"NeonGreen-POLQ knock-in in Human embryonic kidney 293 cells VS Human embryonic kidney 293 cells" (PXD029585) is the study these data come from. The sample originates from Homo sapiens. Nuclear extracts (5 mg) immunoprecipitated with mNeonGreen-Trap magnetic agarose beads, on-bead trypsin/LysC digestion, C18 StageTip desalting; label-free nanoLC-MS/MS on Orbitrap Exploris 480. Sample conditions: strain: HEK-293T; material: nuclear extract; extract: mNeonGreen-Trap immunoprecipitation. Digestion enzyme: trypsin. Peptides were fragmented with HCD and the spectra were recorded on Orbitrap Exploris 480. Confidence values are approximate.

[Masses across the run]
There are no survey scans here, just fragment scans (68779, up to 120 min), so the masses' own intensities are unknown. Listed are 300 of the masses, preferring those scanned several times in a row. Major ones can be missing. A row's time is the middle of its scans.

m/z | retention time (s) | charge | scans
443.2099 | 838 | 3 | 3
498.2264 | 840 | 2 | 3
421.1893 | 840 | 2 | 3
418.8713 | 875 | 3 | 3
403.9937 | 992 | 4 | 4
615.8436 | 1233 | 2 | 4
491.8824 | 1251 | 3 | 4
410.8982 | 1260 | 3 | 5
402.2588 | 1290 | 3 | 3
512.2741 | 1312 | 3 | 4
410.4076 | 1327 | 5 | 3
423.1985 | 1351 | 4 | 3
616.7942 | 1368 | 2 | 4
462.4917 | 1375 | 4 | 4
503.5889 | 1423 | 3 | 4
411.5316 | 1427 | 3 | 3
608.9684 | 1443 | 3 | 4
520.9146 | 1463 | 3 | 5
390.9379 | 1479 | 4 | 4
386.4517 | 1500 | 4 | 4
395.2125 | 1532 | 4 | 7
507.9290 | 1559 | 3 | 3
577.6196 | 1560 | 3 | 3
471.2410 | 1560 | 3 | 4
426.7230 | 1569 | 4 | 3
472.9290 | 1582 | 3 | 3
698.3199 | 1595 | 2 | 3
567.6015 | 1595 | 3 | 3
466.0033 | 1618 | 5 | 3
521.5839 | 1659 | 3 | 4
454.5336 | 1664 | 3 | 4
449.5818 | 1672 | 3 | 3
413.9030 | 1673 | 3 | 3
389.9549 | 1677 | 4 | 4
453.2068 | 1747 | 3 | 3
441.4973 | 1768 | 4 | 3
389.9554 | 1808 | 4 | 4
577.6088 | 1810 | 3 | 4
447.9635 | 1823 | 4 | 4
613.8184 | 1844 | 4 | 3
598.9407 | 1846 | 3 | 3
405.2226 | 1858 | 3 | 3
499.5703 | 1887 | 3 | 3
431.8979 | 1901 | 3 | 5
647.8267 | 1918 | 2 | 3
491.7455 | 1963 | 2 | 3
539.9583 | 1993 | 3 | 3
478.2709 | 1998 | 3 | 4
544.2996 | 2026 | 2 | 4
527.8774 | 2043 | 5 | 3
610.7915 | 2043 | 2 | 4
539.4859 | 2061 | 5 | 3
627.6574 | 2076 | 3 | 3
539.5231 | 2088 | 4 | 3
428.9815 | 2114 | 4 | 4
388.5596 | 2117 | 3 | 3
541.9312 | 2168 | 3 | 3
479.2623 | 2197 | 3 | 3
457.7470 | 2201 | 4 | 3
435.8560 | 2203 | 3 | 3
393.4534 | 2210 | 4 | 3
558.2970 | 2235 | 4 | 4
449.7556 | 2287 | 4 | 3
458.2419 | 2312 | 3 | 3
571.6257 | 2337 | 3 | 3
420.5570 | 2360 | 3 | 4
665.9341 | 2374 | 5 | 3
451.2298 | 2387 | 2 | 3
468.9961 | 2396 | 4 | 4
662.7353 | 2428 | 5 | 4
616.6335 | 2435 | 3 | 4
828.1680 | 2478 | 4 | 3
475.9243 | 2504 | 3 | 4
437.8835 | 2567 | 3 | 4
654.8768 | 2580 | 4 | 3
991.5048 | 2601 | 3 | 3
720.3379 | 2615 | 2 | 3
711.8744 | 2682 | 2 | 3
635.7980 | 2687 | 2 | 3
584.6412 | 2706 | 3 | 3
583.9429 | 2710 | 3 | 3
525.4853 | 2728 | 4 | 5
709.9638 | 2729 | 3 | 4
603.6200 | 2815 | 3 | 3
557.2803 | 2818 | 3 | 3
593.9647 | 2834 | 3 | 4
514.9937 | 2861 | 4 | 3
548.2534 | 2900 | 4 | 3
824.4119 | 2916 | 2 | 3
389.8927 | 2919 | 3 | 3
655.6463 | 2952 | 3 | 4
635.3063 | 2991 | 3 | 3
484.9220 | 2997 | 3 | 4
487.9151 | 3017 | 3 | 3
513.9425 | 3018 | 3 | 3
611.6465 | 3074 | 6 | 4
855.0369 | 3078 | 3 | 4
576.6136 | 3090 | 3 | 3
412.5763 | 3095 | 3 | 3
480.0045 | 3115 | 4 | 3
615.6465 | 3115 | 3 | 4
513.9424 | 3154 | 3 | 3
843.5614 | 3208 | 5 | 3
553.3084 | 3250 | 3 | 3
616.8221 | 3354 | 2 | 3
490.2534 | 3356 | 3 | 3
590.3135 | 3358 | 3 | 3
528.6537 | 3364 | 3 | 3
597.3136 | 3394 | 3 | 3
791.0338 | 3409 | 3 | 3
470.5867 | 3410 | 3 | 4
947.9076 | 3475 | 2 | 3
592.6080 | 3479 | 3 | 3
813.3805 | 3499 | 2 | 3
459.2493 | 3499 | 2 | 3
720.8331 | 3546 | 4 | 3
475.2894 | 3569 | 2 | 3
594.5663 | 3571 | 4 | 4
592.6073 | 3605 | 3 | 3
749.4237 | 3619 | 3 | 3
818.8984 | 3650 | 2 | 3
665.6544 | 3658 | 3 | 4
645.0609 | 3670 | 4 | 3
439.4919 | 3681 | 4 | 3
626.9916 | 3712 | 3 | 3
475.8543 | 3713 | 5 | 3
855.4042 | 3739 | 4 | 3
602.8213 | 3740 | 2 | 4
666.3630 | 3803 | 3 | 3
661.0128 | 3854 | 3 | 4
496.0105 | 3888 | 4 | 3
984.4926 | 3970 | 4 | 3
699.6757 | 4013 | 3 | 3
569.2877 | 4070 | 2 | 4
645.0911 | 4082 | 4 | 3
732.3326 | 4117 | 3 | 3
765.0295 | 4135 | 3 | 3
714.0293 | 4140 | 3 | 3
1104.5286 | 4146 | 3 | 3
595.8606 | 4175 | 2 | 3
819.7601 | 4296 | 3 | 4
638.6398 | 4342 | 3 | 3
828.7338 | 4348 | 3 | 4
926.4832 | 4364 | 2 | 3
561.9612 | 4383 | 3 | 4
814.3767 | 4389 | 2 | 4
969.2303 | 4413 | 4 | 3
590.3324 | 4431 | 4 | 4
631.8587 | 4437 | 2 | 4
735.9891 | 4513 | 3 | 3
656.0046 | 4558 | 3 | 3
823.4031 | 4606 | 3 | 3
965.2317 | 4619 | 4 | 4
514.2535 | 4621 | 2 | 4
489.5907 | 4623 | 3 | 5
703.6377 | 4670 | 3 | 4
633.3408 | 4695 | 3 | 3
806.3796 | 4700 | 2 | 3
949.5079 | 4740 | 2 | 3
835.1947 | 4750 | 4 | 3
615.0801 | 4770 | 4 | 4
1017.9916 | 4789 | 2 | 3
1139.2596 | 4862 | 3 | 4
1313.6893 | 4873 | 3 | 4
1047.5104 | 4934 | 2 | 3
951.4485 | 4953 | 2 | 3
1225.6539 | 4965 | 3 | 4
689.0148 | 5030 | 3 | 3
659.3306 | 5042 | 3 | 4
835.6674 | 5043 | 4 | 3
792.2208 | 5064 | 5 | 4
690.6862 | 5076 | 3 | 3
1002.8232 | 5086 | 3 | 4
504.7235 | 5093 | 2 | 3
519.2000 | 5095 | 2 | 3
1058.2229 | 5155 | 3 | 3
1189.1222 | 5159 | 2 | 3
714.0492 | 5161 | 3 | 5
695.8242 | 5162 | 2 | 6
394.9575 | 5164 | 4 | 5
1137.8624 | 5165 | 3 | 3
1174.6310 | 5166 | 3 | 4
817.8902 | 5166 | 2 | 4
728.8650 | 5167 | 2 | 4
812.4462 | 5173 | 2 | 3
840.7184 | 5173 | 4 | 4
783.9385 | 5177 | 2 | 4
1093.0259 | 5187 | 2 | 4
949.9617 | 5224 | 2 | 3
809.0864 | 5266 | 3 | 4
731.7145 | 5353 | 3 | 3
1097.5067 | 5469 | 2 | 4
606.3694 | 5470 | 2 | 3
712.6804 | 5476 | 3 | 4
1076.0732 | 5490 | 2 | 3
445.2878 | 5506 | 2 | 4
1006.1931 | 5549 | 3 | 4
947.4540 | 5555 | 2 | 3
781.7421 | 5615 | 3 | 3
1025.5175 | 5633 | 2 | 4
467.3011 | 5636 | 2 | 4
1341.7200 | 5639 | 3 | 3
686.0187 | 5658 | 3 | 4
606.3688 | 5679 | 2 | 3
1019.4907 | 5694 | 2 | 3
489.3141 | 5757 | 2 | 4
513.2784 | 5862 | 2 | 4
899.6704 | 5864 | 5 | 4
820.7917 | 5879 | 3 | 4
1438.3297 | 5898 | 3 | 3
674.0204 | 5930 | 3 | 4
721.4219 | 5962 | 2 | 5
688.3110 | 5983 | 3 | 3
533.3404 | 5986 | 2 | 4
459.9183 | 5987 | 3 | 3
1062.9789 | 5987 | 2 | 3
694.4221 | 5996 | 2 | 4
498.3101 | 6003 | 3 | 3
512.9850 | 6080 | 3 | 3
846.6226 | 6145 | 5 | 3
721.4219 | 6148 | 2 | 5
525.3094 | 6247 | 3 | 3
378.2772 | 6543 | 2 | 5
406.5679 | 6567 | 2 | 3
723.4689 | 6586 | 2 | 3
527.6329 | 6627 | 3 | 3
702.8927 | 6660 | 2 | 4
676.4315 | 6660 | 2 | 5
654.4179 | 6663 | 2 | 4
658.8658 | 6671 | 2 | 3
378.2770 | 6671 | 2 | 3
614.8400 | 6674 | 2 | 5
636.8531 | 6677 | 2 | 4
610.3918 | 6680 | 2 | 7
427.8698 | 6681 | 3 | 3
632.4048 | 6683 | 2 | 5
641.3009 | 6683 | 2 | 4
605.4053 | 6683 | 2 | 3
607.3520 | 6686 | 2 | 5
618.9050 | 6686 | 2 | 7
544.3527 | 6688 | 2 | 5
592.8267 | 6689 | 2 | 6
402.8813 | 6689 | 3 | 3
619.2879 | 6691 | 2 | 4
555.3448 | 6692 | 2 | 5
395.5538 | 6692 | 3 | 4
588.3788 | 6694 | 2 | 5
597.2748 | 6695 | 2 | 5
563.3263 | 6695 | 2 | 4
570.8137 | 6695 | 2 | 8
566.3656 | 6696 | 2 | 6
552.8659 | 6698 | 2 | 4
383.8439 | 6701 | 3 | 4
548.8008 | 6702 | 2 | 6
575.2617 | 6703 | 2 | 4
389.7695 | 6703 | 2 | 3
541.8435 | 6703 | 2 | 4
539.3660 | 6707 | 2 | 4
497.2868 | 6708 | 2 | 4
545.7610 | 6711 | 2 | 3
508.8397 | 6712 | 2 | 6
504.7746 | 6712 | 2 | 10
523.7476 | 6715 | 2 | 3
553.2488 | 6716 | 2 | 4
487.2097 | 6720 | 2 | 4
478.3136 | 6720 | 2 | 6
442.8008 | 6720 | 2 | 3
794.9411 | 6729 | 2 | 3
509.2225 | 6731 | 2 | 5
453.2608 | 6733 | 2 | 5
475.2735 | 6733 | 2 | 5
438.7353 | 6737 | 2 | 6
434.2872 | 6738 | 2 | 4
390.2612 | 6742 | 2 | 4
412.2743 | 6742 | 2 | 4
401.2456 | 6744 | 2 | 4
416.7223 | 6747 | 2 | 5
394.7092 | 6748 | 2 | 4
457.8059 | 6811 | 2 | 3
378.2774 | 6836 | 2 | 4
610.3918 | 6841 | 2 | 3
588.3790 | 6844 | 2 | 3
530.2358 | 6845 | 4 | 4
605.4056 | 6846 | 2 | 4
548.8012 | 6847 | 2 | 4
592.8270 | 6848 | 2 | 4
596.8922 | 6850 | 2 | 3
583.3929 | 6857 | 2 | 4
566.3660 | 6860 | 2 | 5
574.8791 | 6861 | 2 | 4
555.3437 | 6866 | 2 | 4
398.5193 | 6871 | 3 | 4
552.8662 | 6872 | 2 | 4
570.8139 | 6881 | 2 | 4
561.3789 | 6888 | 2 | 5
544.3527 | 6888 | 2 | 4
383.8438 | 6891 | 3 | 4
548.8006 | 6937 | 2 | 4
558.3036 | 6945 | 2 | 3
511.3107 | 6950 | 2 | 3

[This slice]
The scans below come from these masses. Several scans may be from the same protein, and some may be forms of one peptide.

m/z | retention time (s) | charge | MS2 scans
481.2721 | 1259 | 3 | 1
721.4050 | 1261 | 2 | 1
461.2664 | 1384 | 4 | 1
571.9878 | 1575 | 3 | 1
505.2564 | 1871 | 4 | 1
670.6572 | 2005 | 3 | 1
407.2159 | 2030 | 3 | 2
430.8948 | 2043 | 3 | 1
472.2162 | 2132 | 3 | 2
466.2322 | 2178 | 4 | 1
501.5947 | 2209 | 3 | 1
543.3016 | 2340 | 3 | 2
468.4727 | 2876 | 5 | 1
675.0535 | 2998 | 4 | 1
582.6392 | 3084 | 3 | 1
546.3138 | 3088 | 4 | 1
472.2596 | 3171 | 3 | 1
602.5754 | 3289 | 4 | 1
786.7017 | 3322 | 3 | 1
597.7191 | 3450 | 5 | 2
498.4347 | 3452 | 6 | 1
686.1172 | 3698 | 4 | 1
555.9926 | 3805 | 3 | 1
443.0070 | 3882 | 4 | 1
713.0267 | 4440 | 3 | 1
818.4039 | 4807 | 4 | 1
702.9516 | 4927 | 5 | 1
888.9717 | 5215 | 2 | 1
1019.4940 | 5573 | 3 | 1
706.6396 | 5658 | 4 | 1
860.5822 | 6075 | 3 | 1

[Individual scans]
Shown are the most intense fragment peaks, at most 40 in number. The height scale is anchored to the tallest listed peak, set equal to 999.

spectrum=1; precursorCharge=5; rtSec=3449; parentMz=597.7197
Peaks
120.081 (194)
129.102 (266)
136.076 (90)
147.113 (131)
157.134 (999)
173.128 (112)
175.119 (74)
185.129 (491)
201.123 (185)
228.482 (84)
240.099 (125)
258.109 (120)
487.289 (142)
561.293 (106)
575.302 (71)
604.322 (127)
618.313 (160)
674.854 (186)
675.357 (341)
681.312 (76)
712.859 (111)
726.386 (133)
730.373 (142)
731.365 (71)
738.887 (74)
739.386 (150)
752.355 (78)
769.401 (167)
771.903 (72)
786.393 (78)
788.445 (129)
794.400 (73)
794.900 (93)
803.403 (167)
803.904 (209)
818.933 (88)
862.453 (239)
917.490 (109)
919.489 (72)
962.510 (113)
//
Peak labels: y(1) +K at 147.113, y(4) +PKD at 487.289, y(12)²⁺ at 712.859, y(13)²⁺ +L at 769.401, y(14)²⁺ +V at 818.933, y(15)²⁺ +S at 862.453, y(15)³⁺ at 575.302, b(2) +LA at 185.129, b(9) at 962.510, b(13)²⁺ at 674.854, y(1)-H2O at 129.102, a(2) at 157.134, int. IS-CO at 173.128, int. IS at 201.123
Putative peptide: LADISLHDPVSISVLDKSHDQLNPKDK
Confidence in the match: 0.90
From: ATP-dependent DNA helicase DDX31 (DDX31, Q9H8H2)
Probable second peptide in the scan: ALEQLNGFELAGRPM(+15.99)K, 3+, precursor 597.31. Ions: y(5) at 604.322, y(6) at 675.357, y(7) at 788.445, y(8) at 917.490

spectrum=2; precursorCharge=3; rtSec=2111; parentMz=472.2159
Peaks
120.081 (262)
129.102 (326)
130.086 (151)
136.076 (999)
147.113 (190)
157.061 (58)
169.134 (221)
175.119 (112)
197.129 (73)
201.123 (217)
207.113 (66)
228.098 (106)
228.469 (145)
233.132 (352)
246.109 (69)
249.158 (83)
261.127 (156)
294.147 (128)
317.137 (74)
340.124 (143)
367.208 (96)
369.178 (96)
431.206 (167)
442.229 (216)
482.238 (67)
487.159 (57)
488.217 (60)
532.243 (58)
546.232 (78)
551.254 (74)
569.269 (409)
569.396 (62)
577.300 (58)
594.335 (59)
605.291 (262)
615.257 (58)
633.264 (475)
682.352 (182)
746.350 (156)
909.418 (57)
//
Peak labels: y(1) +K at 147.113, y(2) +M(+15.99) at 294.147, y(3) +H at 431.206, y(4) +D at 546.232, y(5) +S at 633.264, y(5)²⁺ at 317.137, y(6) +I at 746.350, y(7) +Y at 909.418, b(2) +M(+15.99)L at 261.127, y(1)-H2O at 129.102, y(1)-NH3 at 130.086, y(3)-CH4SO at 367.208, y(4)-CH4SO at 482.238, y(5)-CH4SO at 569.269, y(5)-H2O at 615.257, y(6)-CH4SO at 682.352, b(2)-CH4SO at 197.129, b(5)-CH4SO at 442.229, b(5)-H2O at 488.217, b(6)-CH4SO at 605.291, a(2) at 233.132, int. LS at 201.123, int. SSA-H2O at 228.098, int. SSA at 246.109, int. SDH at 340.124, int. SDHM(+15.99) at 487.159, immonium Y at 136.076
Putative peptide: M(+15.99)LSSAYISDHM(+15.99)K
Confidence in the match: 0.99
From: Isoform 2 of Myc-associated zinc finger protein (MAZ, P56270-2) (or a close relative)

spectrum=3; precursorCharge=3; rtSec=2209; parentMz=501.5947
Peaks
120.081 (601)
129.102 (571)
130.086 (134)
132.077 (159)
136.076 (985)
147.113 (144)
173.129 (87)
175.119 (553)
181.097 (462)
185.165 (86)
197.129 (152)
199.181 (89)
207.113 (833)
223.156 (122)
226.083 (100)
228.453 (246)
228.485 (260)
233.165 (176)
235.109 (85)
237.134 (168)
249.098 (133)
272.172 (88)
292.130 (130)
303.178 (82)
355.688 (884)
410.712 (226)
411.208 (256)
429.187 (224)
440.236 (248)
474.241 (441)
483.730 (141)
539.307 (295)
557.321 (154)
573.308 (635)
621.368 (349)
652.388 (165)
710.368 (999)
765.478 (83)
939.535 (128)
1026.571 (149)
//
Peak labels: y(1) +R at 175.119, y(2) +Q at 303.178, y(3) +H at 440.236, y(4) +V at 539.307, y(5) +I at 652.388, y(6) +L at 765.478, y(8) +SS at 939.535, y(9) +S at 1026.571, b(2) +SF at 235.109, a(2) at 207.113, immonium F at 120.081
Putative peptide: SFNQSSSLIVHQR
Confidence in the match: 0.99
From: Zinc finger and SCAN domain-containing protein 32 (ZSCAN32, Q9NX65)

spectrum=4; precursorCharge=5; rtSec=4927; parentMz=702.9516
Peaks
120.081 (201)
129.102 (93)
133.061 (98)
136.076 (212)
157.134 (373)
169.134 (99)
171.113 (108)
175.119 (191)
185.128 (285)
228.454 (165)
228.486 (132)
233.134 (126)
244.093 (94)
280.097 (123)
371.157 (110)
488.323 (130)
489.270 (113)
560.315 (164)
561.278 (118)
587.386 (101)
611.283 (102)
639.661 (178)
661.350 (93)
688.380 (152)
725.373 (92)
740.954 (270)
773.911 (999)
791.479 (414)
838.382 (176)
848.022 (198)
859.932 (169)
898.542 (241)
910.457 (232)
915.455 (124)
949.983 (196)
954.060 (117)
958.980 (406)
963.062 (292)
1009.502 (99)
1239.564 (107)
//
Peak labels: y(1) +R at 175.119, y(10)²⁺ at 661.350, y(11)²⁺ +Q at 725.373, y(12)²⁺ +P at 773.911, y(14)²⁺ +GD at 859.932, y(15)²⁺ +T at 910.457, y(16)²⁺ +P at 958.980, y(16)³⁺ at 639.661, b(2) +LA at 185.128, b(11) at 1239.564, y(16)-H2O²⁺ at 949.983, b(11)-H2O²⁺ at 611.283, a(2) at 157.134, int. QD at 244.093, int. PTGD at 371.157, immonium Y at 136.076
Putative peptide: LAQDDLHIMDSLELPTGDPQYLTELAHYRR
Confidence in the match: 0.90
From: Large ribosomal subunit protein uL4m (MRPL4, Q9BYD3)

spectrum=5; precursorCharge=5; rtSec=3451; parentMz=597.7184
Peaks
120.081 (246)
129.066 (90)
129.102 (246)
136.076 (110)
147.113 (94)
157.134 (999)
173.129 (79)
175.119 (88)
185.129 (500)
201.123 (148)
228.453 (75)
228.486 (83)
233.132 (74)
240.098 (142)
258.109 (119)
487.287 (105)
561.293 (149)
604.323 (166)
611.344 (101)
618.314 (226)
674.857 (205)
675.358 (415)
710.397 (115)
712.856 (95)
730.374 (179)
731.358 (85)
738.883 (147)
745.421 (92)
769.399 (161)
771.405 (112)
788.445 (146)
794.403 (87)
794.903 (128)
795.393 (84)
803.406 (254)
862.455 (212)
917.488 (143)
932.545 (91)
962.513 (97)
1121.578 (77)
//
The same precursor as scan 1 and at about the same time. The peaks in common include that scan's b(2), b(13)²⁺, y(1), y(4), y(12)²⁺, y(13)²⁺ and y(15)²⁺.
Peak labels: y(1) +K at 147.113, y(4) +PKD at 487.287, y(12)²⁺ at 712.856, y(13)²⁺ +L at 769.399, y(15)²⁺ +SV at 862.455, b(2) +LA at 185.129, b(13)²⁺ at 674.857, y(1)-H2O at 129.102, a(2) at 157.134
Putative peptide: LADISLHDPVSISVLDKSHDQLNPKDK
Confidence in the match: 0.90
From: ATP-dependent DNA helicase DDX31 (DDX31, Q9H8H2)
Probable second peptide in the scan: ALEQLNGFELAGRPM(+15.99)K, 3+, precursor 597.31. Ions: y(5) at 604.323, y(6) at 675.358, y(7) at 788.445, y(8) at 917.488, y(10) at 1121.578

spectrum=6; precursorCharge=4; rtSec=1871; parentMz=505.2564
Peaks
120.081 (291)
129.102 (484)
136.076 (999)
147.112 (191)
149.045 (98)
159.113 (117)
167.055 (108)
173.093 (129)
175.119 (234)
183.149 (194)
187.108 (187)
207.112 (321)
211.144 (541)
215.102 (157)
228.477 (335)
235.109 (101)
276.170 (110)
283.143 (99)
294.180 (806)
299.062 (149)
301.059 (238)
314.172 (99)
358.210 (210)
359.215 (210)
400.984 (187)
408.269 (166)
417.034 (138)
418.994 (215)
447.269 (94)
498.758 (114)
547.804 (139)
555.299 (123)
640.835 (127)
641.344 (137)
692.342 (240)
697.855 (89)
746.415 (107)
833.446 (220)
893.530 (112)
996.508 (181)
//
Peak labels: y(1) +R at 175.119, y(7) at 893.530, y(7)²⁺ at 447.269, y(9)²⁺ +NS at 547.804, y(11)²⁺ +GE at 640.835, y(12)²⁺ +N at 697.855, b(2) +VD at 215.102, b(3) +V at 314.172, a(2) at 187.108, immonium F at 120.081, immonium Y at 136.076
Putative peptide: VDVFYNGENSPVHKEKR
Confidence in the match: 0.90
From: Mitochondrial translation release factor in rescue (MTRFR, Q9H3J6)

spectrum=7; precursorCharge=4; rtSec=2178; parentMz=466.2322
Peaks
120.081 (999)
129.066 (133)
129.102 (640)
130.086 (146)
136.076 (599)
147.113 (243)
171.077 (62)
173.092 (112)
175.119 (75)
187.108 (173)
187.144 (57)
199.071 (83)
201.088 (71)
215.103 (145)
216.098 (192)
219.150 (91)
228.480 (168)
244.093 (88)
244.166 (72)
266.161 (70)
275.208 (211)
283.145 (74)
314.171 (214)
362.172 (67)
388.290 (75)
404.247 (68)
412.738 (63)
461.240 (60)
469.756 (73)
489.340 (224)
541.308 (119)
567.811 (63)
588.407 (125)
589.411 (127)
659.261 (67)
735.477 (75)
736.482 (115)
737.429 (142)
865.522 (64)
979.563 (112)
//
Compared with scan 6, the neutral mass is about 156.10 Da lighter. Recurring here: scan 6's b(2) and b(3). Moved by the same mass, divided by the ion's charge: scan 6's y(7) to 737.429 (y(6) here), y(9)²⁺ to 469.756 (y(8)²⁺ here).
Peak labels: y(1) +K at 147.113, y(3) +KE at 404.247, y(4) +H at 541.308, y(6) +PV at 737.429, y(7)²⁺ +S at 412.738, y(8)²⁺ +N at 469.756, b(2) +VD at 215.103, b(3) +V at 314.171, b(4) +F at 461.240, y(1)-H2O at 129.102, y(1)-NH3 at 130.086, a(2) at 187.108, int. EN at 244.093, int. HK at 266.161, int. DVF at 362.172, immonium F at 120.081, immonium Y at 136.076
Putative peptide: VDVFYNGENSPVHKEK
Confidence in the match: 0.98
From: Mitochondrial translation release factor in rescue (MTRFR, Q9H3J6)
Probable second peptide in the scan: TNAENEFVTIKK, 3+, precursor 465.25. Ions: b(2) at 216.098, y(2) at 275.208, y(3) at 388.290, y(4) at 489.340, y(5) at 588.407, b(6) at 659.261, y(6) at 735.477

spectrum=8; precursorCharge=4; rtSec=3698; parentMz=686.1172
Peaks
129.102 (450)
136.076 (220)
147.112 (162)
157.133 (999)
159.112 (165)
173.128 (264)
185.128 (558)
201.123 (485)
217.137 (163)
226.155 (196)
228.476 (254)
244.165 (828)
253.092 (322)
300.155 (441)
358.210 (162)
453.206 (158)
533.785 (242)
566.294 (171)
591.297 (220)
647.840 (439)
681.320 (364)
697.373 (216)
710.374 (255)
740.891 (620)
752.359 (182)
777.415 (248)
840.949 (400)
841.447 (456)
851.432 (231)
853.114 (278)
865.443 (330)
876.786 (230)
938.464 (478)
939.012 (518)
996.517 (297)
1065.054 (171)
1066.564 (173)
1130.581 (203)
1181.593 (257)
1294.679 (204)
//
Against scan 5, this peptide measures about 243.12 Da lighter. Recurring here: scan 5's b(2) and y(1). Moved by the same mass, divided by the ion's charge: that scan's y(4) to 244.165 (y(2) here), y(12)²⁺ to 591.297 (y(10)²⁺ here), y(13)²⁺ to 647.840 (y(11)²⁺ here), y(15)²⁺ to 740.891 (y(13)²⁺ here).
Peak labels: y(1) +K at 147.112, y(2) +P at 244.165, y(3) +N at 358.210, y(7) at 851.432, y(8) +S at 938.464, y(9) +K at 1066.564, y(9)²⁺ at 533.785, y(10) +D at 1181.593, y(10)²⁺ at 591.297, y(11) +L at 1294.679, y(11)²⁺ at 647.840, y(12)²⁺ +V at 697.373, y(13)²⁺ +S at 740.891, y(15)²⁺ +SI at 840.949, y(17)²⁺ +PV at 939.012, y(18)²⁺ +D at 996.517, y(19)²⁺ +H at 1065.054, y(19)³⁺ at 710.374, y(23)³⁺ at 853.114, y(24)³⁺ +A at 876.786, b(2) +LA at 185.128, b(3) +D at 300.155, b(8) at 865.443, y(1)-H2O at 129.102, y(2)-H2O at 226.155, b(11)-H2O at 1130.581, a(2) at 157.133, int. IS-CO at 173.128, int. IS at 201.123, int. HD at 253.092, int. SLHD at 453.206, y(15)²⁺ 13C at 841.447
Putative peptide: LADISLHDPVSISVLDKSHDQLNPK
Confidence in the match: 0.99
From: ATP-dependent DNA helicase DDX31 (DDX31, Q9H8H2)

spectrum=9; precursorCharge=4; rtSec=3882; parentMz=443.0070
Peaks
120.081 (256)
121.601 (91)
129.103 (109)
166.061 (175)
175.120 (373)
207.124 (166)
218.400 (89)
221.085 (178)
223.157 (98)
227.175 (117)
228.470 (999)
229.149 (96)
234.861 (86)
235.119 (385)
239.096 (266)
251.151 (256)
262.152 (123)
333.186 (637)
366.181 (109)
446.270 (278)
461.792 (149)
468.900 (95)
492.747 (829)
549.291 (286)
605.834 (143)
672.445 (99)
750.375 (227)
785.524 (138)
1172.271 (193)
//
Peak labels: y(1) +R at 175.120, y(2) +S at 262.152, y(3) +A at 333.186, y(4) +I at 446.270, y(6) +IL at 672.445, y(7) +L at 785.524, y(8)²⁺ +H at 461.792, b(2) +LH at 251.151, b(3) +D at 366.181, b(7) at 750.375, b(9)²⁺ +PH at 492.747, b(10)²⁺ +L at 549.291, b(11)²⁺ +I at 605.834, a(2) at 223.157, int. PH-CO at 207.124, int. LI at 227.175, int. PH at 235.119
Putative peptide: LHDIDGVPHLILIASR
Confidence in the match: 0.99
From: N-lysine methyltransferase KMT5A (KMT5A, Q9NQR1)

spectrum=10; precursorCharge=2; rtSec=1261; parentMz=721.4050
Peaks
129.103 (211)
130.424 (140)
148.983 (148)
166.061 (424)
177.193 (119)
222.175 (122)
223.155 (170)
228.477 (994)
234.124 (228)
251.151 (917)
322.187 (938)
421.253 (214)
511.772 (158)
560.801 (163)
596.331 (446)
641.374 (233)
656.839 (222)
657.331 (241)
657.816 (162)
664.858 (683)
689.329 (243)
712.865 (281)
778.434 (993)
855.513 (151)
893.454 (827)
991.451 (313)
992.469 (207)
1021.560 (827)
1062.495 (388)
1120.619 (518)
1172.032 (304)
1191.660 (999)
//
Peak labels: y(6) at 641.374, y(7) +H at 778.434, y(8) +D at 893.454, y(9) +K at 1021.560, y(10) +V at 1120.619, y(11) +A at 1191.660, y(11)²⁺ at 596.331, y(12)²⁺ +H at 664.858, b(2) +IH at 251.151, b(3) +A at 322.187, b(4) +V at 421.253, a(2) at 223.155
Putative peptide: IHAVKDHGLQAPR
Confidence in the match: 0.99
From: Isoform 2 of Myc-associated zinc finger protein (MAZ, P56270-2)

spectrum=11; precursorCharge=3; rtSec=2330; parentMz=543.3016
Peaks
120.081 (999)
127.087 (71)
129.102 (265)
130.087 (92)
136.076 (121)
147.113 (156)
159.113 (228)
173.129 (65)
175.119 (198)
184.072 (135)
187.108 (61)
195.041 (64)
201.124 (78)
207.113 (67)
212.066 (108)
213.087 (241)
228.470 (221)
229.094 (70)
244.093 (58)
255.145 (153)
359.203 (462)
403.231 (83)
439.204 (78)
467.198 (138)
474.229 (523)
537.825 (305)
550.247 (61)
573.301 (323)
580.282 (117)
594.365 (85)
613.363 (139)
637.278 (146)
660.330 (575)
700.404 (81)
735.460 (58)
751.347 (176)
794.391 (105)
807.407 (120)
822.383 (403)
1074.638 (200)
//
Peak labels: y(1) +K at 147.113, y(3)²⁺ +VV at 173.129, y(6) +HRP at 735.460, y(9) +PEL at 1074.638, y(9)²⁺ at 537.825, y(10)²⁺ +I at 594.365, y(12)²⁺ +PD at 700.404, b(2) +NN at 229.094, y(1)-H2O at 129.102, y(1)-NH3 at 130.087, b(2)-NH3 at 212.066
Putative peptide: NNPDIPELHRPVVK
Confidence in the match: 0.90
From: ATP-dependent DNA helicase DDX31 (DDX31, Q9H8H2)

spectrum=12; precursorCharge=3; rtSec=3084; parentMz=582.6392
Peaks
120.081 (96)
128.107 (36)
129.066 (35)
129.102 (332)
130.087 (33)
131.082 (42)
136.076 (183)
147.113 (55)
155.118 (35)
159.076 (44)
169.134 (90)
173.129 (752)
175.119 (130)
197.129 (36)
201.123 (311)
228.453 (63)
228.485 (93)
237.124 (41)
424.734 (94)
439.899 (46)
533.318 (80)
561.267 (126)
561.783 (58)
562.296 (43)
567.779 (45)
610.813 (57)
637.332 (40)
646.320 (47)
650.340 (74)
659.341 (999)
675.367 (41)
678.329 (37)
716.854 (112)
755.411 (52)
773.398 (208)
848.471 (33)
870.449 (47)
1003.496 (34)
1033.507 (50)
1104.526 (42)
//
Peak labels: y(1) +R at 175.119, y(4) +TRT at 533.318, y(7) +LSD at 848.471, y(7)²⁺ at 424.734, y(11)²⁺ at 610.813, y(12)²⁺ +P at 659.341, y(13)²⁺ +D at 716.854, y(14)²⁺ +L at 773.398, b(2) +TV at 201.123, y(9)-NH3 at 1003.496, y(10)-NH3 at 1104.526, y(12)-H2O²⁺ at 650.340, a(2) at 173.129, int. TG-CO at 131.082, int. TG at 159.076, int. PV-CO at 169.134, int. PV at 197.129
Putative peptide: TVLDPVTGDLSDTRTR
Confidence in the match: 0.90
From: Splicing factor 3B subunit 3 (SF3B3, Q15393)

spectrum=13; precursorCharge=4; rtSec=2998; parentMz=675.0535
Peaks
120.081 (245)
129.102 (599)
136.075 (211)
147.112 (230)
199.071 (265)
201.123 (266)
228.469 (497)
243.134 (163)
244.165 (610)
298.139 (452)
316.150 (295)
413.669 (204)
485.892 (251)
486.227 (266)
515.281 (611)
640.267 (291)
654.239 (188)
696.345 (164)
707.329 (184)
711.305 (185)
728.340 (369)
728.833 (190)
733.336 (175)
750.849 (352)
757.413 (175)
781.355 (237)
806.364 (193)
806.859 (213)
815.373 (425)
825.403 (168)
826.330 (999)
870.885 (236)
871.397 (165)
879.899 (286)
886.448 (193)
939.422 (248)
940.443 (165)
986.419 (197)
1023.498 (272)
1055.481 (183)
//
Peak labels: y(1) +K at 147.112, y(2) +P at 244.165, y(5) +PSS at 515.281, y(7) +LE at 757.413, y(8) +E at 886.448, y(9) +H at 1023.498, y(12)²⁺ +FNE at 707.329, y(13)²⁺ +S at 750.849, y(14)²⁺ +E at 815.373, y(15)²⁺ +E at 879.899, b(6) at 640.267, b(7) +A at 711.305, b(8) +D at 826.330, b(8)²⁺ at 413.669, b(9) +L at 939.422, y(1)-H2O at 129.102, y(14)-H2O²⁺ at 806.364, y(14)-NH3²⁺ at 806.859, y(15)-H2O²⁺ at 870.885, int. LE at 243.134, immonium F at 120.081
Putative peptide: TAHNSEADLEESFNEHELEPSSPK
Confidence in the match: 0.99
From: PHD finger protein 6 (PHF6, Q8IWS0)

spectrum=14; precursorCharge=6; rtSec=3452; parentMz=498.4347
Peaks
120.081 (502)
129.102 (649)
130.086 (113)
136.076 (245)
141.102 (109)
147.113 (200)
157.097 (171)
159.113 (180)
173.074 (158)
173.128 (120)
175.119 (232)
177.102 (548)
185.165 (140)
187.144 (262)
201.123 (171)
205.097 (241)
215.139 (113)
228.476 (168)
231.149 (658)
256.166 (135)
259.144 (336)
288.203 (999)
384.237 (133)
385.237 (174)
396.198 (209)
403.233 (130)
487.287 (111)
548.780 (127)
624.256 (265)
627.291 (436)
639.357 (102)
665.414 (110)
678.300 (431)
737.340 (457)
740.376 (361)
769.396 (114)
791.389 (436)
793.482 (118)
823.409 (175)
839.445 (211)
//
Peak labels: y(1) +K at 147.113, y(4) +PKD at 487.287, y(13)²⁺ at 769.396, y(1)-H2O at 129.102, y(1)-NH3 at 130.086
Putative peptide: LADISLHDPVSISVLDKSHDQLNPKDK via the M+1 peak
Confidence in the match: 0.60
Alternative assignments: none of these [0.40]
From: ATP-dependent DNA helicase DDX31 (DDX31, Q9H8H2), if the peptide is right

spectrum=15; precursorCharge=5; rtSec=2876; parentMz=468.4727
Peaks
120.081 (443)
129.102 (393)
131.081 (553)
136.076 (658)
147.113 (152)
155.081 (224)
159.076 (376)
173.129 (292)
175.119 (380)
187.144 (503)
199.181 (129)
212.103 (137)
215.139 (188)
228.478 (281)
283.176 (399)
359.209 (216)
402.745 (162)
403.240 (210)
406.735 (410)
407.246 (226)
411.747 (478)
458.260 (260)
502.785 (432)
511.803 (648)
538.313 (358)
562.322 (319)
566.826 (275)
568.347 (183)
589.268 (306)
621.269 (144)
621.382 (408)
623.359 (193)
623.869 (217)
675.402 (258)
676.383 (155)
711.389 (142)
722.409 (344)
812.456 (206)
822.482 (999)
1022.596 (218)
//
Peak labels: y(1) +R at 175.119, y(4) +HLH at 562.322, y(5) +L at 675.402, y(6) +H at 812.456, y(6)²⁺ at 406.735, y(8) +PL at 1022.596, y(8)²⁺ at 511.803, y(9)²⁺ +L at 568.347, b(3) +RLH at 407.246, b(5) +LT at 621.382, b(7)²⁺ +PS at 403.240, b(9)²⁺ +QA at 502.785, b(10)²⁺ +A at 538.313, b(10)³⁺ at 359.209, b(18)³⁺ at 676.383, y(10)-NH3²⁺ at 623.869, b(8)-H2O²⁺ at 458.260
Putative peptide: RLHLTPSQAAQLPLHLHLHR
Confidence in the match: 0.99
From: Mitochondrial mRNA pseudouridine synthase RPUSD3 (RPUSD3, Q6P087)

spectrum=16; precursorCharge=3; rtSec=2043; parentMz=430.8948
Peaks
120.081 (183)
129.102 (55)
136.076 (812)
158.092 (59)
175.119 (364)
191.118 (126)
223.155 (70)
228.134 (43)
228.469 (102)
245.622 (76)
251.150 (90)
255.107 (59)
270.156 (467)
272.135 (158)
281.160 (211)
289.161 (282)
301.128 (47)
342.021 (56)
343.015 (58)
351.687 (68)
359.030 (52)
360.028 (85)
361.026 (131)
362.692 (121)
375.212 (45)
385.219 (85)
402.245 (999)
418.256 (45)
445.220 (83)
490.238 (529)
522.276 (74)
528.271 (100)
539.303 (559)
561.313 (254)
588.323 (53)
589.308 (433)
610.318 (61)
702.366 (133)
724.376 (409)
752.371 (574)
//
Peak labels: y(1) +R at 175.119, y(2) +N at 289.161, y(3) +L at 402.245, y(4) +H at 539.303, y(4)²⁺ at 270.156, y(5) +Y at 702.366, y(5)²⁺ at 351.687, y(9)²⁺ at 610.318, b(3) +AFR at 375.212, b(4) +D at 490.238, b(4)²⁺ at 245.622, b(5) +V at 589.308, b(6) +Y at 752.371, b(7)²⁺ +H at 445.220, y(1)-NH3 at 158.092, y(2)-NH3 at 272.135, y(3)-NH3 at 385.219, y(4)-NH3 at 522.276, y(8)-NH3²⁺ at 528.271, a(2) at 191.118, a(5) at 561.313, a(6) at 724.376, int. HL-CO at 223.155, int. LN at 228.134, int. HL at 251.150, int. YH at 301.128, immonium F at 120.081, immonium Y at 136.076
Putative peptide: AFRDVYHLNR
Confidence in the match: 0.99
From: Isoform 2 of Myc-associated zinc finger protein (MAZ, P56270-2) (or a close relative)

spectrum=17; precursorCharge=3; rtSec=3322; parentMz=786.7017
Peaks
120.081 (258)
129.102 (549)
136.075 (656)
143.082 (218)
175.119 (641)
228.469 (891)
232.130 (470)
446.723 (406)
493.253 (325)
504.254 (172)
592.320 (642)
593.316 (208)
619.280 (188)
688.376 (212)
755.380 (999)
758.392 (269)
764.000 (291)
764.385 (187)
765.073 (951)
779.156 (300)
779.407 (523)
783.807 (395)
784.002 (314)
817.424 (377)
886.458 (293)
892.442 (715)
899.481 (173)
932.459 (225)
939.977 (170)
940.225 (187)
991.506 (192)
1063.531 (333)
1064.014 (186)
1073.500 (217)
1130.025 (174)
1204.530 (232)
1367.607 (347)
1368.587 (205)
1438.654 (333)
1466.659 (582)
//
Peak labels: y(1) +R at 175.119, y(4) +GFN at 493.253, y(5) +V at 592.320, y(6) +Y at 755.380, y(7) +H at 892.442, y(7)²⁺ at 446.723, y(8) +V at 991.506, y(18)²⁺ at 1130.025, b(10) at 1204.530, b(11) +Y at 1367.607, b(12) +V at 1466.659, immonium F at 120.081, immonium Y at 136.075
Putative peptide: VNDQEGREEFYVHYVGFNR
Confidence in the match: 0.90
From: Histone acetyltransferase KAT8 (KAT8, Q9H7Z6)

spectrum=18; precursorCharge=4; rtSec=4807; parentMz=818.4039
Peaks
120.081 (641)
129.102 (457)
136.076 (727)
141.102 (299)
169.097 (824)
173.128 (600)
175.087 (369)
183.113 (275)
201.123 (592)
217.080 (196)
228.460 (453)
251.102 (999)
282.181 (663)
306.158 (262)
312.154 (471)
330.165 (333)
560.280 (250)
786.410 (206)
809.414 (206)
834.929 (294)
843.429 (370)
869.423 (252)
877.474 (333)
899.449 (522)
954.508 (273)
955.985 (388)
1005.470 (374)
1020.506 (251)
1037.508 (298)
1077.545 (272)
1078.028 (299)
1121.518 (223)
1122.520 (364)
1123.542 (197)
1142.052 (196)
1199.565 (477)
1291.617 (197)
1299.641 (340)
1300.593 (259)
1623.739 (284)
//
Peak labels: nothing assigned
Putative peptide: not identified

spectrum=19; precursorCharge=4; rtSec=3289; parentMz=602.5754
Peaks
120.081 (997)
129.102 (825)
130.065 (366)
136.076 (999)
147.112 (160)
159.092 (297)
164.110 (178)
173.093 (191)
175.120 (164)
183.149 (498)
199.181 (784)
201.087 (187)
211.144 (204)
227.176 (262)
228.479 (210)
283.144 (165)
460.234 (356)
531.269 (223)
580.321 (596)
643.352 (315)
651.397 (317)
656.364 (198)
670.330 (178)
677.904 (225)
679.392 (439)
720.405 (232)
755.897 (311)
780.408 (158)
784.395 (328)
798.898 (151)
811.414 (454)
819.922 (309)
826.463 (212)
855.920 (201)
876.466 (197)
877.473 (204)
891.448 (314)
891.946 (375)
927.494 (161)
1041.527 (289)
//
Peak labels: y(1) +K at 147.112, y(7) at 784.395, y(9) +EK at 1041.527, y(13)²⁺ at 755.897, y(14)²⁺ +Q at 819.922, y(15)²⁺ +L at 876.466, b(2) +LI at 227.176, b(6) at 656.364, y(1)-H2O at 129.102, y(14)-NH3²⁺ at 811.414, a(2) at 199.181
Putative peptide: LIAEQTLQENLIEKGSNLHEK
Confidence in the match: 0.90
From: Telomere-associated protein RIF1 (RIF1, Q5UIP0)

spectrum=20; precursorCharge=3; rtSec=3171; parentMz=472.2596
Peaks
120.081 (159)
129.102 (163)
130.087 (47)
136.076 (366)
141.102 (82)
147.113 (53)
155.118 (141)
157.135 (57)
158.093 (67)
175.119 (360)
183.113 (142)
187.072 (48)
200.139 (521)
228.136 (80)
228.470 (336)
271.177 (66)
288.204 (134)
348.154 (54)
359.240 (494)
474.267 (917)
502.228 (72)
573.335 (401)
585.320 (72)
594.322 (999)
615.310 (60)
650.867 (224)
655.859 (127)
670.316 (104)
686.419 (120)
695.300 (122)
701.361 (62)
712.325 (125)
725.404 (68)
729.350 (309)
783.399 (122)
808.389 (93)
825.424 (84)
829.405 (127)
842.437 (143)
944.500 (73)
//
Peak labels: y(1) +R at 175.119, y(2) +L at 288.204, y(3) +A at 359.240, y(4) +D at 474.267, y(5) +V at 573.335, y(6) +L at 686.419, y(8) +EE at 944.500, y(10)²⁺ +SR at 594.322, y(11)²⁺ +L at 650.867, b(2) +NL at 228.136, b(6) at 729.350, b(7) +L at 842.437, y(1)-NH3 at 158.093, y(2)-NH3 at 271.177, y(10)-H2O²⁺ at 585.320, b(6)-NH3 at 712.325, a(2) at 200.139, a(6) at 701.361, int. DA at 187.072, int. SREE at 502.228
Putative peptide: NLSREELVDALR
Confidence in the match: 0.99
From: Mitochondrial mRNA pseudouridine synthase RPUSD3 (RPUSD3, Q6P087)

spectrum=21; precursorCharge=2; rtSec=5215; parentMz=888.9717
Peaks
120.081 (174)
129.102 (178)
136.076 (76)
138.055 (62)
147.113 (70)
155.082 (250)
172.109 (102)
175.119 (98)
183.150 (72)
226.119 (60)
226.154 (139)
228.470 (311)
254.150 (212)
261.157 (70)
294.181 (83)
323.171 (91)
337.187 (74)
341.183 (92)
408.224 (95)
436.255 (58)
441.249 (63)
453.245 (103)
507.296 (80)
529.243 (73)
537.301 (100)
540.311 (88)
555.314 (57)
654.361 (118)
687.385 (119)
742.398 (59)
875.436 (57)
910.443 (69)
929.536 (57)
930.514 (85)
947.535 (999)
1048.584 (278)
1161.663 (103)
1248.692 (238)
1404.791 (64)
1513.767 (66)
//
Peak labels: y(1) +K at 147.113, y(2) +N at 261.157, y(3) +F at 408.224, y(4) +V at 507.296, y(5) +F at 654.361, y(8) +PPV at 947.535, y(9) +T at 1048.584, y(10) +L at 1161.663, y(11) +S at 1248.692, y(13) +GV at 1404.791, b(6) at 529.243, y(1)-H2O at 129.102, y(8)-NH3 at 930.514, int. PG at 155.082, int. PGV at 254.150, int. PPV at 294.181, int. PGVS at 341.183, int. PPVF at 441.249, int. PGVSLT at 555.314, int. PPVFVF at 687.385, immonium F at 120.081
Putative peptide: SGMPGVSLTPPVFVFNK
Confidence in the match: 0.99
From: Transmembrane and coiled-coil domain protein 3 (TMCC3, Q9ULS5)

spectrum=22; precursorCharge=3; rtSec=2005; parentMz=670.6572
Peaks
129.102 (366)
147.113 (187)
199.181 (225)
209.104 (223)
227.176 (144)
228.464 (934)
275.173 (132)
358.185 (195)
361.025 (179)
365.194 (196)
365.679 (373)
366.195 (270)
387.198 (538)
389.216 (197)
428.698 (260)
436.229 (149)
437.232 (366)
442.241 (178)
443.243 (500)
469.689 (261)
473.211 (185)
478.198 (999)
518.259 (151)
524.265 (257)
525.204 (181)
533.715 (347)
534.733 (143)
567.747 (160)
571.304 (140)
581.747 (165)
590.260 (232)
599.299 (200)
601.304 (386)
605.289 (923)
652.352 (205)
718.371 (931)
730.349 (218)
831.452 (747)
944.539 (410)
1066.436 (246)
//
Peak labels: y(1) +K at 147.113, y(2) +Q at 275.173, y(3) +N at 389.216, y(4) +E at 518.259, y(5) +S at 605.289, y(6) +I at 718.371, y(7) +L at 831.452, y(8) +L at 944.539, b(3) +SNR at 358.185, b(4) +D at 473.211, b(5) +K at 601.304, b(6) +E at 730.349, b(6)²⁺ at 365.679, b(8)²⁺ +C(+47.98)G at 469.689, b(9) +Q at 1066.436, b(9)²⁺ at 533.715, b(10)²⁺ +L at 590.260, y(1)-H2O at 129.102, b(9)-NH3²⁺ at 525.204, b(10)-NH3²⁺ at 581.747, int. LL-CO at 199.181, int. LL at 227.176
Putative peptide: SNRDKEC(+47.98)GQLLISENQK
Confidence in the match: 0.85
Alternative assignments: none of these [0.15]
From: PHD finger protein 6 (PHF6, Q8IWS0)

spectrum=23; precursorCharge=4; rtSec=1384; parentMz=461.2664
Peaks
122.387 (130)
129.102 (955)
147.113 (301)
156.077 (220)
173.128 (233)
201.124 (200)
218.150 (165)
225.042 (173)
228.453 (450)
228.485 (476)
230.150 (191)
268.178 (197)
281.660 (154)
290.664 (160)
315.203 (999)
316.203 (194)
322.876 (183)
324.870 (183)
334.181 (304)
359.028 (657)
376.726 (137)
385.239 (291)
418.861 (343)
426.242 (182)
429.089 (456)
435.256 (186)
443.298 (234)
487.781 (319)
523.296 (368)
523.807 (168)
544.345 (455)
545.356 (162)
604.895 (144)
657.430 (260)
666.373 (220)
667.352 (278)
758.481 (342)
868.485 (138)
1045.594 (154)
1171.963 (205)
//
Peak labels: y(1) +K at 147.113, y(2) +A at 218.150, y(3) +P at 315.203, y(4) +K at 443.298, y(5) +T at 544.345, y(6) +L at 657.430, y(7) +T at 758.481, y(9)²⁺ +SE at 487.781, y(10) +A at 1045.594, y(10)²⁺ at 523.296, y(1)-H2O at 129.102, y(2)-NH3 at 201.124, y(8)-H2O²⁺ at 435.256, b(2)-NH3 at 268.178, b(5)-NH3²⁺ at 290.664, b(6)-H2O at 666.373, b(6)-NH3 at 667.352, b(6)-NH3²⁺ at 334.181, b(8)-NH3²⁺ at 426.242, int. TK at 230.150
Putative peptide: KRPSQSIASETLTKPAK
Confidence in the match: 0.99
From: Isoform 3 of Ligand-dependent corepressor (LCOR, Q96JN0-3)

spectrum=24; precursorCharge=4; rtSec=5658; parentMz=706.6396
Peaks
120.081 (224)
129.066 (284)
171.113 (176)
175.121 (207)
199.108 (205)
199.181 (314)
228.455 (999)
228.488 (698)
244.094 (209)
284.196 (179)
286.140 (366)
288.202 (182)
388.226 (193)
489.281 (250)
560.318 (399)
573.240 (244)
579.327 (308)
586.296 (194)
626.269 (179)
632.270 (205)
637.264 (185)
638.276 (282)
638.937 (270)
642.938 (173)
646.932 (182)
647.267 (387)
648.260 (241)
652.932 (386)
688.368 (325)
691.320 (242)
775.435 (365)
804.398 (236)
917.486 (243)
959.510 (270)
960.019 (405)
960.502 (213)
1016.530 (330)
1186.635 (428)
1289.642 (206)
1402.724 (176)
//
Peak labels: y(1) +R at 175.121, y(5) at 691.320, y(6) +L at 804.398, y(7) +L at 917.486, y(10) +EDK at 1289.642, y(11) +L at 1402.724, y(16)²⁺ at 959.510, b(5) at 579.327, b(7)-H2O at 775.435, b(7)-H2O²⁺ at 388.226, immonium F at 120.081, y(16)²⁺ 13C at 960.019
Putative peptide: HQTLVLTLPTVAFLEDKLLWQDSR
Confidence in the match: 0.90
From: Large ribosomal subunit protein uL4m (MRPL4, Q9BYD3)

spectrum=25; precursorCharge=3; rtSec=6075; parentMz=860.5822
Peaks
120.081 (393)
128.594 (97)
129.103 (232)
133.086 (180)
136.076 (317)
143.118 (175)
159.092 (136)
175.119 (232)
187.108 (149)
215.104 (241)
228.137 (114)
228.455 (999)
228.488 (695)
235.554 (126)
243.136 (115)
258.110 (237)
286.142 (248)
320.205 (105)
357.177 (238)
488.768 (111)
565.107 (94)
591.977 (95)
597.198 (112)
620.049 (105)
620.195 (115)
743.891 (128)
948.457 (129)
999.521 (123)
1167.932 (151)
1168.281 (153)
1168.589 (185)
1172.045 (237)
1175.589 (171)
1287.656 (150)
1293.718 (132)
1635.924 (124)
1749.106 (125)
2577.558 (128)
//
Peak labels: nothing assigned
Putative peptide: not identified

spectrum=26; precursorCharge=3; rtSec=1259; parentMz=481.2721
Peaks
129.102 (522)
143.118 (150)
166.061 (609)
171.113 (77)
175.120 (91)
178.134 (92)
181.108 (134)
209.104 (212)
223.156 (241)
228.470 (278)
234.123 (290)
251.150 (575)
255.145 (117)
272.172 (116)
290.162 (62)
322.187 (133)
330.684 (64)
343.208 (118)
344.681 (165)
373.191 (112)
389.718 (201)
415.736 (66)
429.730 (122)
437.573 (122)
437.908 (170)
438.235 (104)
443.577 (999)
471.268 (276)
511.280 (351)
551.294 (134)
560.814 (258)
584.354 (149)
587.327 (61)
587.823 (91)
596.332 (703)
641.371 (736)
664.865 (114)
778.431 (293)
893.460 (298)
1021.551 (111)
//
The same neutral mass as scan 10, in a different charge state and at about the same time. The peaks in common include that scan's b(2), b(3), y(6), y(7), y(8), y(9), y(11)²⁺ and y(12)²⁺.
Peak labels: y(1) +R at 175.120, y(2) +P at 272.172, y(3) +A at 343.208, y(4) +Q at 471.268, y(5) +L at 584.354, y(6) +G at 641.371, y(7) +H at 778.431, y(7)²⁺ at 389.718, y(8) +D at 893.460, y(9) +K at 1021.551, y(9)²⁺ at 511.280, y(10)²⁺ +V at 560.814, y(11)²⁺ +A at 596.332, y(12)²⁺ +H at 664.865, y(12)³⁺ at 443.577, b(2) +IH at 251.150, b(3) +A at 322.187, b(8)²⁺ at 429.730, y(2)-NH3 at 255.145, y(11)-H2O²⁺ at 587.327, y(11)-NH3²⁺ at 587.823, a(2) at 223.156, int. AV-CO at 143.118, int. AV at 171.113, int. HA-CO at 181.108, int. HA at 209.104
Putative peptide: IHAVKDHGLQAPR
Confidence in the match: 0.99
From: Isoform 2 of Myc-associated zinc finger protein (MAZ, P56270-2)

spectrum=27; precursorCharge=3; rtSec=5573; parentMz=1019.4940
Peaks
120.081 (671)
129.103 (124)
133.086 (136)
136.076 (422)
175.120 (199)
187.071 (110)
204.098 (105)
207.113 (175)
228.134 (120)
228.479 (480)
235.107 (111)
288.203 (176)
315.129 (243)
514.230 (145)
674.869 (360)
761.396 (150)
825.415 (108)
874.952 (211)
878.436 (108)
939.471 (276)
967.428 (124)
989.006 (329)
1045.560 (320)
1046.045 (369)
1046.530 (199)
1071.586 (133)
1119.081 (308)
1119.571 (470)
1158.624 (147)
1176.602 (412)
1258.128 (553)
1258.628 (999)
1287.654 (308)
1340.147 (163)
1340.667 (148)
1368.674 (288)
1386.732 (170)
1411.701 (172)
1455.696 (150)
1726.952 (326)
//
Peak labels: y(1) +R at 175.120, y(2) +L at 288.203, y(11)²⁺ at 674.869, y(14)²⁺ +EGD at 825.415, y(15)²⁺ +V at 874.952, y(16)²⁺ +E at 939.471, y(17)²⁺ +V at 989.006, y(18)²⁺ +L at 1045.560, y(19)²⁺ +F at 1119.081, y(20)²⁺ +D at 1176.602, y(21)²⁺ +Y at 1258.128, y(24)²⁺ +SGY at 1411.701, b(2) +FS at 235.107, a(2) at 207.113, int. EG at 187.071, immonium F at 120.081, immonium Y at 136.076, y(21)²⁺ 13C at 1258.628
Putative peptide: FSSGYYDFLVEVEGDNRYIANTVELR
Confidence in the match: 0.90
From: Dolichyl-diphosphooligosaccharide--protein glycosyltransferase subunit 2 (RPN2, P04844)

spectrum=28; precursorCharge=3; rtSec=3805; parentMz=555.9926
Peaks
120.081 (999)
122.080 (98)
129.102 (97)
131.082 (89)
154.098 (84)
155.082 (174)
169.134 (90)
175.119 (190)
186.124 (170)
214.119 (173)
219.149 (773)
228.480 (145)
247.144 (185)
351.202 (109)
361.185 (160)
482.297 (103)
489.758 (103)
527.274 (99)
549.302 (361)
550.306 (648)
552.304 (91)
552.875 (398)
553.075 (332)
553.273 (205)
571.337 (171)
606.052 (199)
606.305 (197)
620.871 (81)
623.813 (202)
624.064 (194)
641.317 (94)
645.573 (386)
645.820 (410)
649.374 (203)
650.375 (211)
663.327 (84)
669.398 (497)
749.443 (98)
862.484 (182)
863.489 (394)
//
Peak labels: y(1) +R at 175.119, y(10)²⁺ at 571.337, y(11)²⁺ +V at 620.871, y(12)²⁺ +P at 669.398, b(8)-NH3 at 863.489
Putative peptide: QSIPVLLEGRDALVR
Confidence in the match: 0.90
From: ATP-dependent DNA helicase DDX31 (DDX31, Q9H8H2)

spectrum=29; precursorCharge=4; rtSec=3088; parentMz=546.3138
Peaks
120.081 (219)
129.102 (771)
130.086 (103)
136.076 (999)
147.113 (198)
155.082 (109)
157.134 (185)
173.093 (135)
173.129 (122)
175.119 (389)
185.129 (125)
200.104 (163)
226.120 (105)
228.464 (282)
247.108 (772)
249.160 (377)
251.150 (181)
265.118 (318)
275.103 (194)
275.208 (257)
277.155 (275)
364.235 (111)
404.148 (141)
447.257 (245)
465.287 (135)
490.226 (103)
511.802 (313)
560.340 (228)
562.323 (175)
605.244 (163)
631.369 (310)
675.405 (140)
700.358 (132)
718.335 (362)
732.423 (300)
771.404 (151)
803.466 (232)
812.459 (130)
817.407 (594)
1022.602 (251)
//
Relative to scan 15, the neutral mass is about 156.10 Da lighter. Recurring here: scan 15's y(1), y(4), y(5), y(6), y(8) and y(8)²⁺. Shifted by that mass: scan 15's b(3) to 251.150 (b(2) here), b(5) to 465.287 (b(4) here).
Peak labels: y(1) +R at 175.119, y(4) +HLH at 562.323, y(5) +L at 675.405, y(6) +H at 812.459, y(8) +PL at 1022.602, y(8)²⁺ at 511.802, b(2) +LH at 251.150, b(3) +L at 364.235, b(4) +T at 465.287
Putative peptide: LHLTPSQAAQLPLHLHLHR
Confidence in the match: 0.90
From: Mitochondrial mRNA pseudouridine synthase RPUSD3 (RPUSD3, Q6P087)
Probable second peptide in the scan: EYEAALNSKDAALATALGDKK, 4+, precursor 545.54. Ions: y(1) at 147.113, y(2) at 275.208, y(4) at 447.257, y(5) at 560.340, y(7) at 732.423, y(8) at 803.466

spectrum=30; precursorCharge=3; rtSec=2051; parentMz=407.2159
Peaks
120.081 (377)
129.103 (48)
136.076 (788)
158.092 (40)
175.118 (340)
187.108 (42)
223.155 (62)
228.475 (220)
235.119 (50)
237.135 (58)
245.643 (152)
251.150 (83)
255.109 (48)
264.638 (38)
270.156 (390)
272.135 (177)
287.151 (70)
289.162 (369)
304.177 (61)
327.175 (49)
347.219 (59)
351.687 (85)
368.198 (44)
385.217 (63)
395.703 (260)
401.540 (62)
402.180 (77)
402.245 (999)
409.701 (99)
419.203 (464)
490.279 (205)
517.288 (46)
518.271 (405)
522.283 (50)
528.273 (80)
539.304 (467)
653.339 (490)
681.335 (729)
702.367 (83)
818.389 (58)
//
Relative to scan 16, the neutral mass is about 71.04 Da lighter. Shared peaks include scan 16's y(1), y(2), y(3), y(4), y(4)²⁺, y(5) and y(5)²⁺. Shifted by that mass, divided by the ion's charge: that scan's b(3) to 304.177 (b(2) here), b(4) to 419.203 (b(3) here), b(5) to 518.271 (b(4) here), b(6) to 681.335 (b(5) here), b(7)²⁺ to 409.701 (b(6)²⁺ here).
Peak labels: y(1) +R at 175.118, y(2) +N at 289.162, y(3) +L at 402.245, y(4) +H at 539.304, y(4)²⁺ at 270.156, y(5) +Y at 702.367, y(5)²⁺ at 351.687, b(2) +FR at 304.177, b(3) +D at 419.203, b(4) +V at 518.271, b(5) +Y at 681.335, b(6) +H at 818.389, b(6)²⁺ at 409.701, y(1)-NH3 at 158.092, y(2)-NH3 at 272.135, y(3)-NH3 at 385.217, y(8)-NH3²⁺ at 528.273, b(2)-NH3 at 287.151, b(3)-NH3 at 402.180, a(4) at 490.279, a(5) at 653.339, precursor-NH3³⁺ at 401.540, int. HL-CO at 223.155, int. HL at 251.150, immonium F at 120.081, immonium Y at 136.076
Putative peptide: FRDVYHLNR
Confidence in the match: 0.99
From: Isoform 2 of Myc-associated zinc finger protein (MAZ, P56270-2) (or a close relative)

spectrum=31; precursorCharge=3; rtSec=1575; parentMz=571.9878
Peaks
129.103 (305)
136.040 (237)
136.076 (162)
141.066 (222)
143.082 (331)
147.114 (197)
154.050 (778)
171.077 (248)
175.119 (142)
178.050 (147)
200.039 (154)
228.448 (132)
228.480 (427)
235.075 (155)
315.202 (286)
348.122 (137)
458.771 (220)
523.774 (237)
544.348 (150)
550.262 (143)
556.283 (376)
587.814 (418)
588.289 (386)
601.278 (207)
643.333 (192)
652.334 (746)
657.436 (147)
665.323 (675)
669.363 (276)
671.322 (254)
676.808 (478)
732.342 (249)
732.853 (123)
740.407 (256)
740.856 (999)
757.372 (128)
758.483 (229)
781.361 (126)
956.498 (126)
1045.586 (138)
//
Relative to scan 23, this peptide measures about 128.09 Da lighter. Recurring here: that scan's y(1), y(3), y(5), y(6), y(7) and y(10).
Peak labels: y(1) +K at 147.114, y(3) +PA at 315.202, y(5) +TK at 544.348, y(6) +L at 657.436, y(7) +T at 758.483, y(10) +ASE at 1045.586, b(5) at 556.283, b(6) +I at 669.363, b(7) +A at 740.407, b(9) +SE at 956.498, y(1)-H2O at 129.103, b(6)-NH3 at 652.334
Putative peptide: RPSQSIASETLTKPAK
Confidence in the match: 0.99
From: Isoform 3 of Ligand-dependent corepressor (LCOR, Q96JN0-3)

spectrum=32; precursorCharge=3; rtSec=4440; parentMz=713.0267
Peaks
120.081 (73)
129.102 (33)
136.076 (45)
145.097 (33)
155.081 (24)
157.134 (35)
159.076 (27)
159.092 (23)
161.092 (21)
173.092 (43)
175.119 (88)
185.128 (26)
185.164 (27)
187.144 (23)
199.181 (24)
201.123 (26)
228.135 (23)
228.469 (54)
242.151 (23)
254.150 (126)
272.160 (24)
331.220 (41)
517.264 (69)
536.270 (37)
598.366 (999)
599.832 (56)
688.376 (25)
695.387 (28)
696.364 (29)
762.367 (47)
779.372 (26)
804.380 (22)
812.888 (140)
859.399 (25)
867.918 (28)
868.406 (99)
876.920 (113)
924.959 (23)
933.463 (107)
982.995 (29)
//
Peak labels: y(1) +R at 175.119, y(2) +R at 331.220, y(8)²⁺ at 517.264, y(12)²⁺ at 762.367, y(13)²⁺ +T at 812.888, y(14)²⁺ +Q at 876.920, y(15)²⁺ +L at 933.463, y(16)²⁺ +V at 982.995, b(2) +AT at 173.092, b(3) +V at 272.160, y(13)-NH3²⁺ at 804.380, y(14)-H2O²⁺ at 867.918, y(14)-NH3²⁺ at 868.406, b(2)-H2O at 155.081, b(3)-H2O at 254.150, a(2) at 145.097, int. TV at 201.123, int. LQ at 242.151, immonium F at 120.081, immonium Y at 136.076
Putative peptide: ATVLQTVFEDYVHSSERR
Confidence in the match: 0.90
From: ATP-dependent DNA helicase DDX31 (DDX31, Q9H8H2)

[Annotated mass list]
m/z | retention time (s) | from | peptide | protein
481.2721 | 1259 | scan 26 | IHAVKDHGLQAPR | MAZ
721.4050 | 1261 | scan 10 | IHAVKDHGLQAPR | MAZ
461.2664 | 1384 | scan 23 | KRPSQSIASETLTKPAK | LCOR
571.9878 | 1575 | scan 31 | RPSQSIASETLTKPAK | LCOR
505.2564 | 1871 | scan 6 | VDVFYNGENSPVHKEKR | MTRFR
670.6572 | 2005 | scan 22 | SNRDKEC(+47.98)GQLLISENQK | PHF6
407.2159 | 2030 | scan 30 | FRDVYHLNR | MAZ (or a close relative)
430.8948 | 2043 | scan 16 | AFRDVYHLNR | MAZ (or a close relative)
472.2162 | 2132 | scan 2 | M(+15.99)LSSAYISDHM(+15.99)K | MAZ (or a close relative)
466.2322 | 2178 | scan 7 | VDVFYNGENSPVHKEK | MTRFR
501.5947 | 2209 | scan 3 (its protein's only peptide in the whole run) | SFNQSSSLIVHQR | ZSCAN32 (rests on one peptide)
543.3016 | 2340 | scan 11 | NNPDIPELHRPVVK | DDX31
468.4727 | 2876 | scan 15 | RLHLTPSQAAQLPLHLHLHR | RPUSD3
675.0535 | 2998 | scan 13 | TAHNSEADLEESFNEHELEPSSPK | PHF6
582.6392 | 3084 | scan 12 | TVLDPVTGDLSDTRTR | SF3B3
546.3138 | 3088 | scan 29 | LHLTPSQAAQLPLHLHLHR | RPUSD3
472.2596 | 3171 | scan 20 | NLSREELVDALR | RPUSD3
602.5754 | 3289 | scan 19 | LIAEQTLQENLIEKGSNLHEK | RIF1
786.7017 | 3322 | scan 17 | VNDQEGREEFYVHYVGFNR | KAT8
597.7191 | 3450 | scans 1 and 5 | LADISLHDPVSISVLDKSHDQLNPKDK | DDX31
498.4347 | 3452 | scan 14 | LADISLHDPVSISVLDKSHDQLNPKDK via the M+1 peak (uncertain) | DDX31, if the peptide is right
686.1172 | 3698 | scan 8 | LADISLHDPVSISVLDKSHDQLNPK | DDX31
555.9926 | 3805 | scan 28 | QSIPVLLEGRDALVR | DDX31
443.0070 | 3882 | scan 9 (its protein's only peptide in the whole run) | LHDIDGVPHLILIASR | KMT5A (rests on one peptide)
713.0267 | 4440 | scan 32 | ATVLQTVFEDYVHSSERR | DDX31
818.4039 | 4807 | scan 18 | unlabelled | -
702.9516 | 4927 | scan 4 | LAQDDLHIMDSLELPTGDPQYLTELAHYRR | MRPL4
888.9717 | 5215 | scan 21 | SGMPGVSLTPPVFVFNK | TMCC3
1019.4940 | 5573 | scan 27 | FSSGYYDFLVEVEGDNRYIANTVELR | RPN2
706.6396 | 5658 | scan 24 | HQTLVLTLPTVAFLEDKLLWQDSR | MRPL4
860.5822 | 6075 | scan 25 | unlabelled | -

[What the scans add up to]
- Scans 1, 5, 8, 11, 28 and 32: 5 peptides of ATP-dependent DNA helicase DDX31 (DDX31, Q9H8H2). These scans cover residues 207-220, 260-274, 432-458 and 690-707 of its 851 residues. Scan 14 may belong here too.
- Scans 2, 10, 16, 26 and 30: 4 peptides of Isoform 2 of Myc-associated zinc finger protein (MAZ, P56270-2). These scans cover residues 287-296, 400-411 and 436-448 of its 493 residues. 3 of the peptides could also come from a close relative.
- Scans 4 and 24: 2 peptides of Large ribosomal subunit protein uL4m (MRPL4, Q9BYD3). These scans cover residues 182-211 and 256-279 of its 311 residues.
- Scans 6 and 7: 2 peptides of Mitochondrial translation release factor in rescue (MTRFR, Q9H3J6). These scans cover residues 116-132 of its 166 residues.
- Scans 13 and 22: 2 peptides of PHD finger protein 6 (PHF6, Q8IWS0). These scans cover residues 22-38 and 134-157 of its 365 residues.
- Scans 15, 20 and 29: 3 peptides of Mitochondrial mRNA pseudouridine synthase RPUSD3 (RPUSD3, Q6P087). These scans cover residues 69-80 and 297-316 of its 351 residues.
- Scans 23 and 31: 2 peptides of Isoform 3 of Ligand-dependent corepressor (LCOR, Q96JN0-3). These scans cover residues 1480-1496 of its 1557 residues.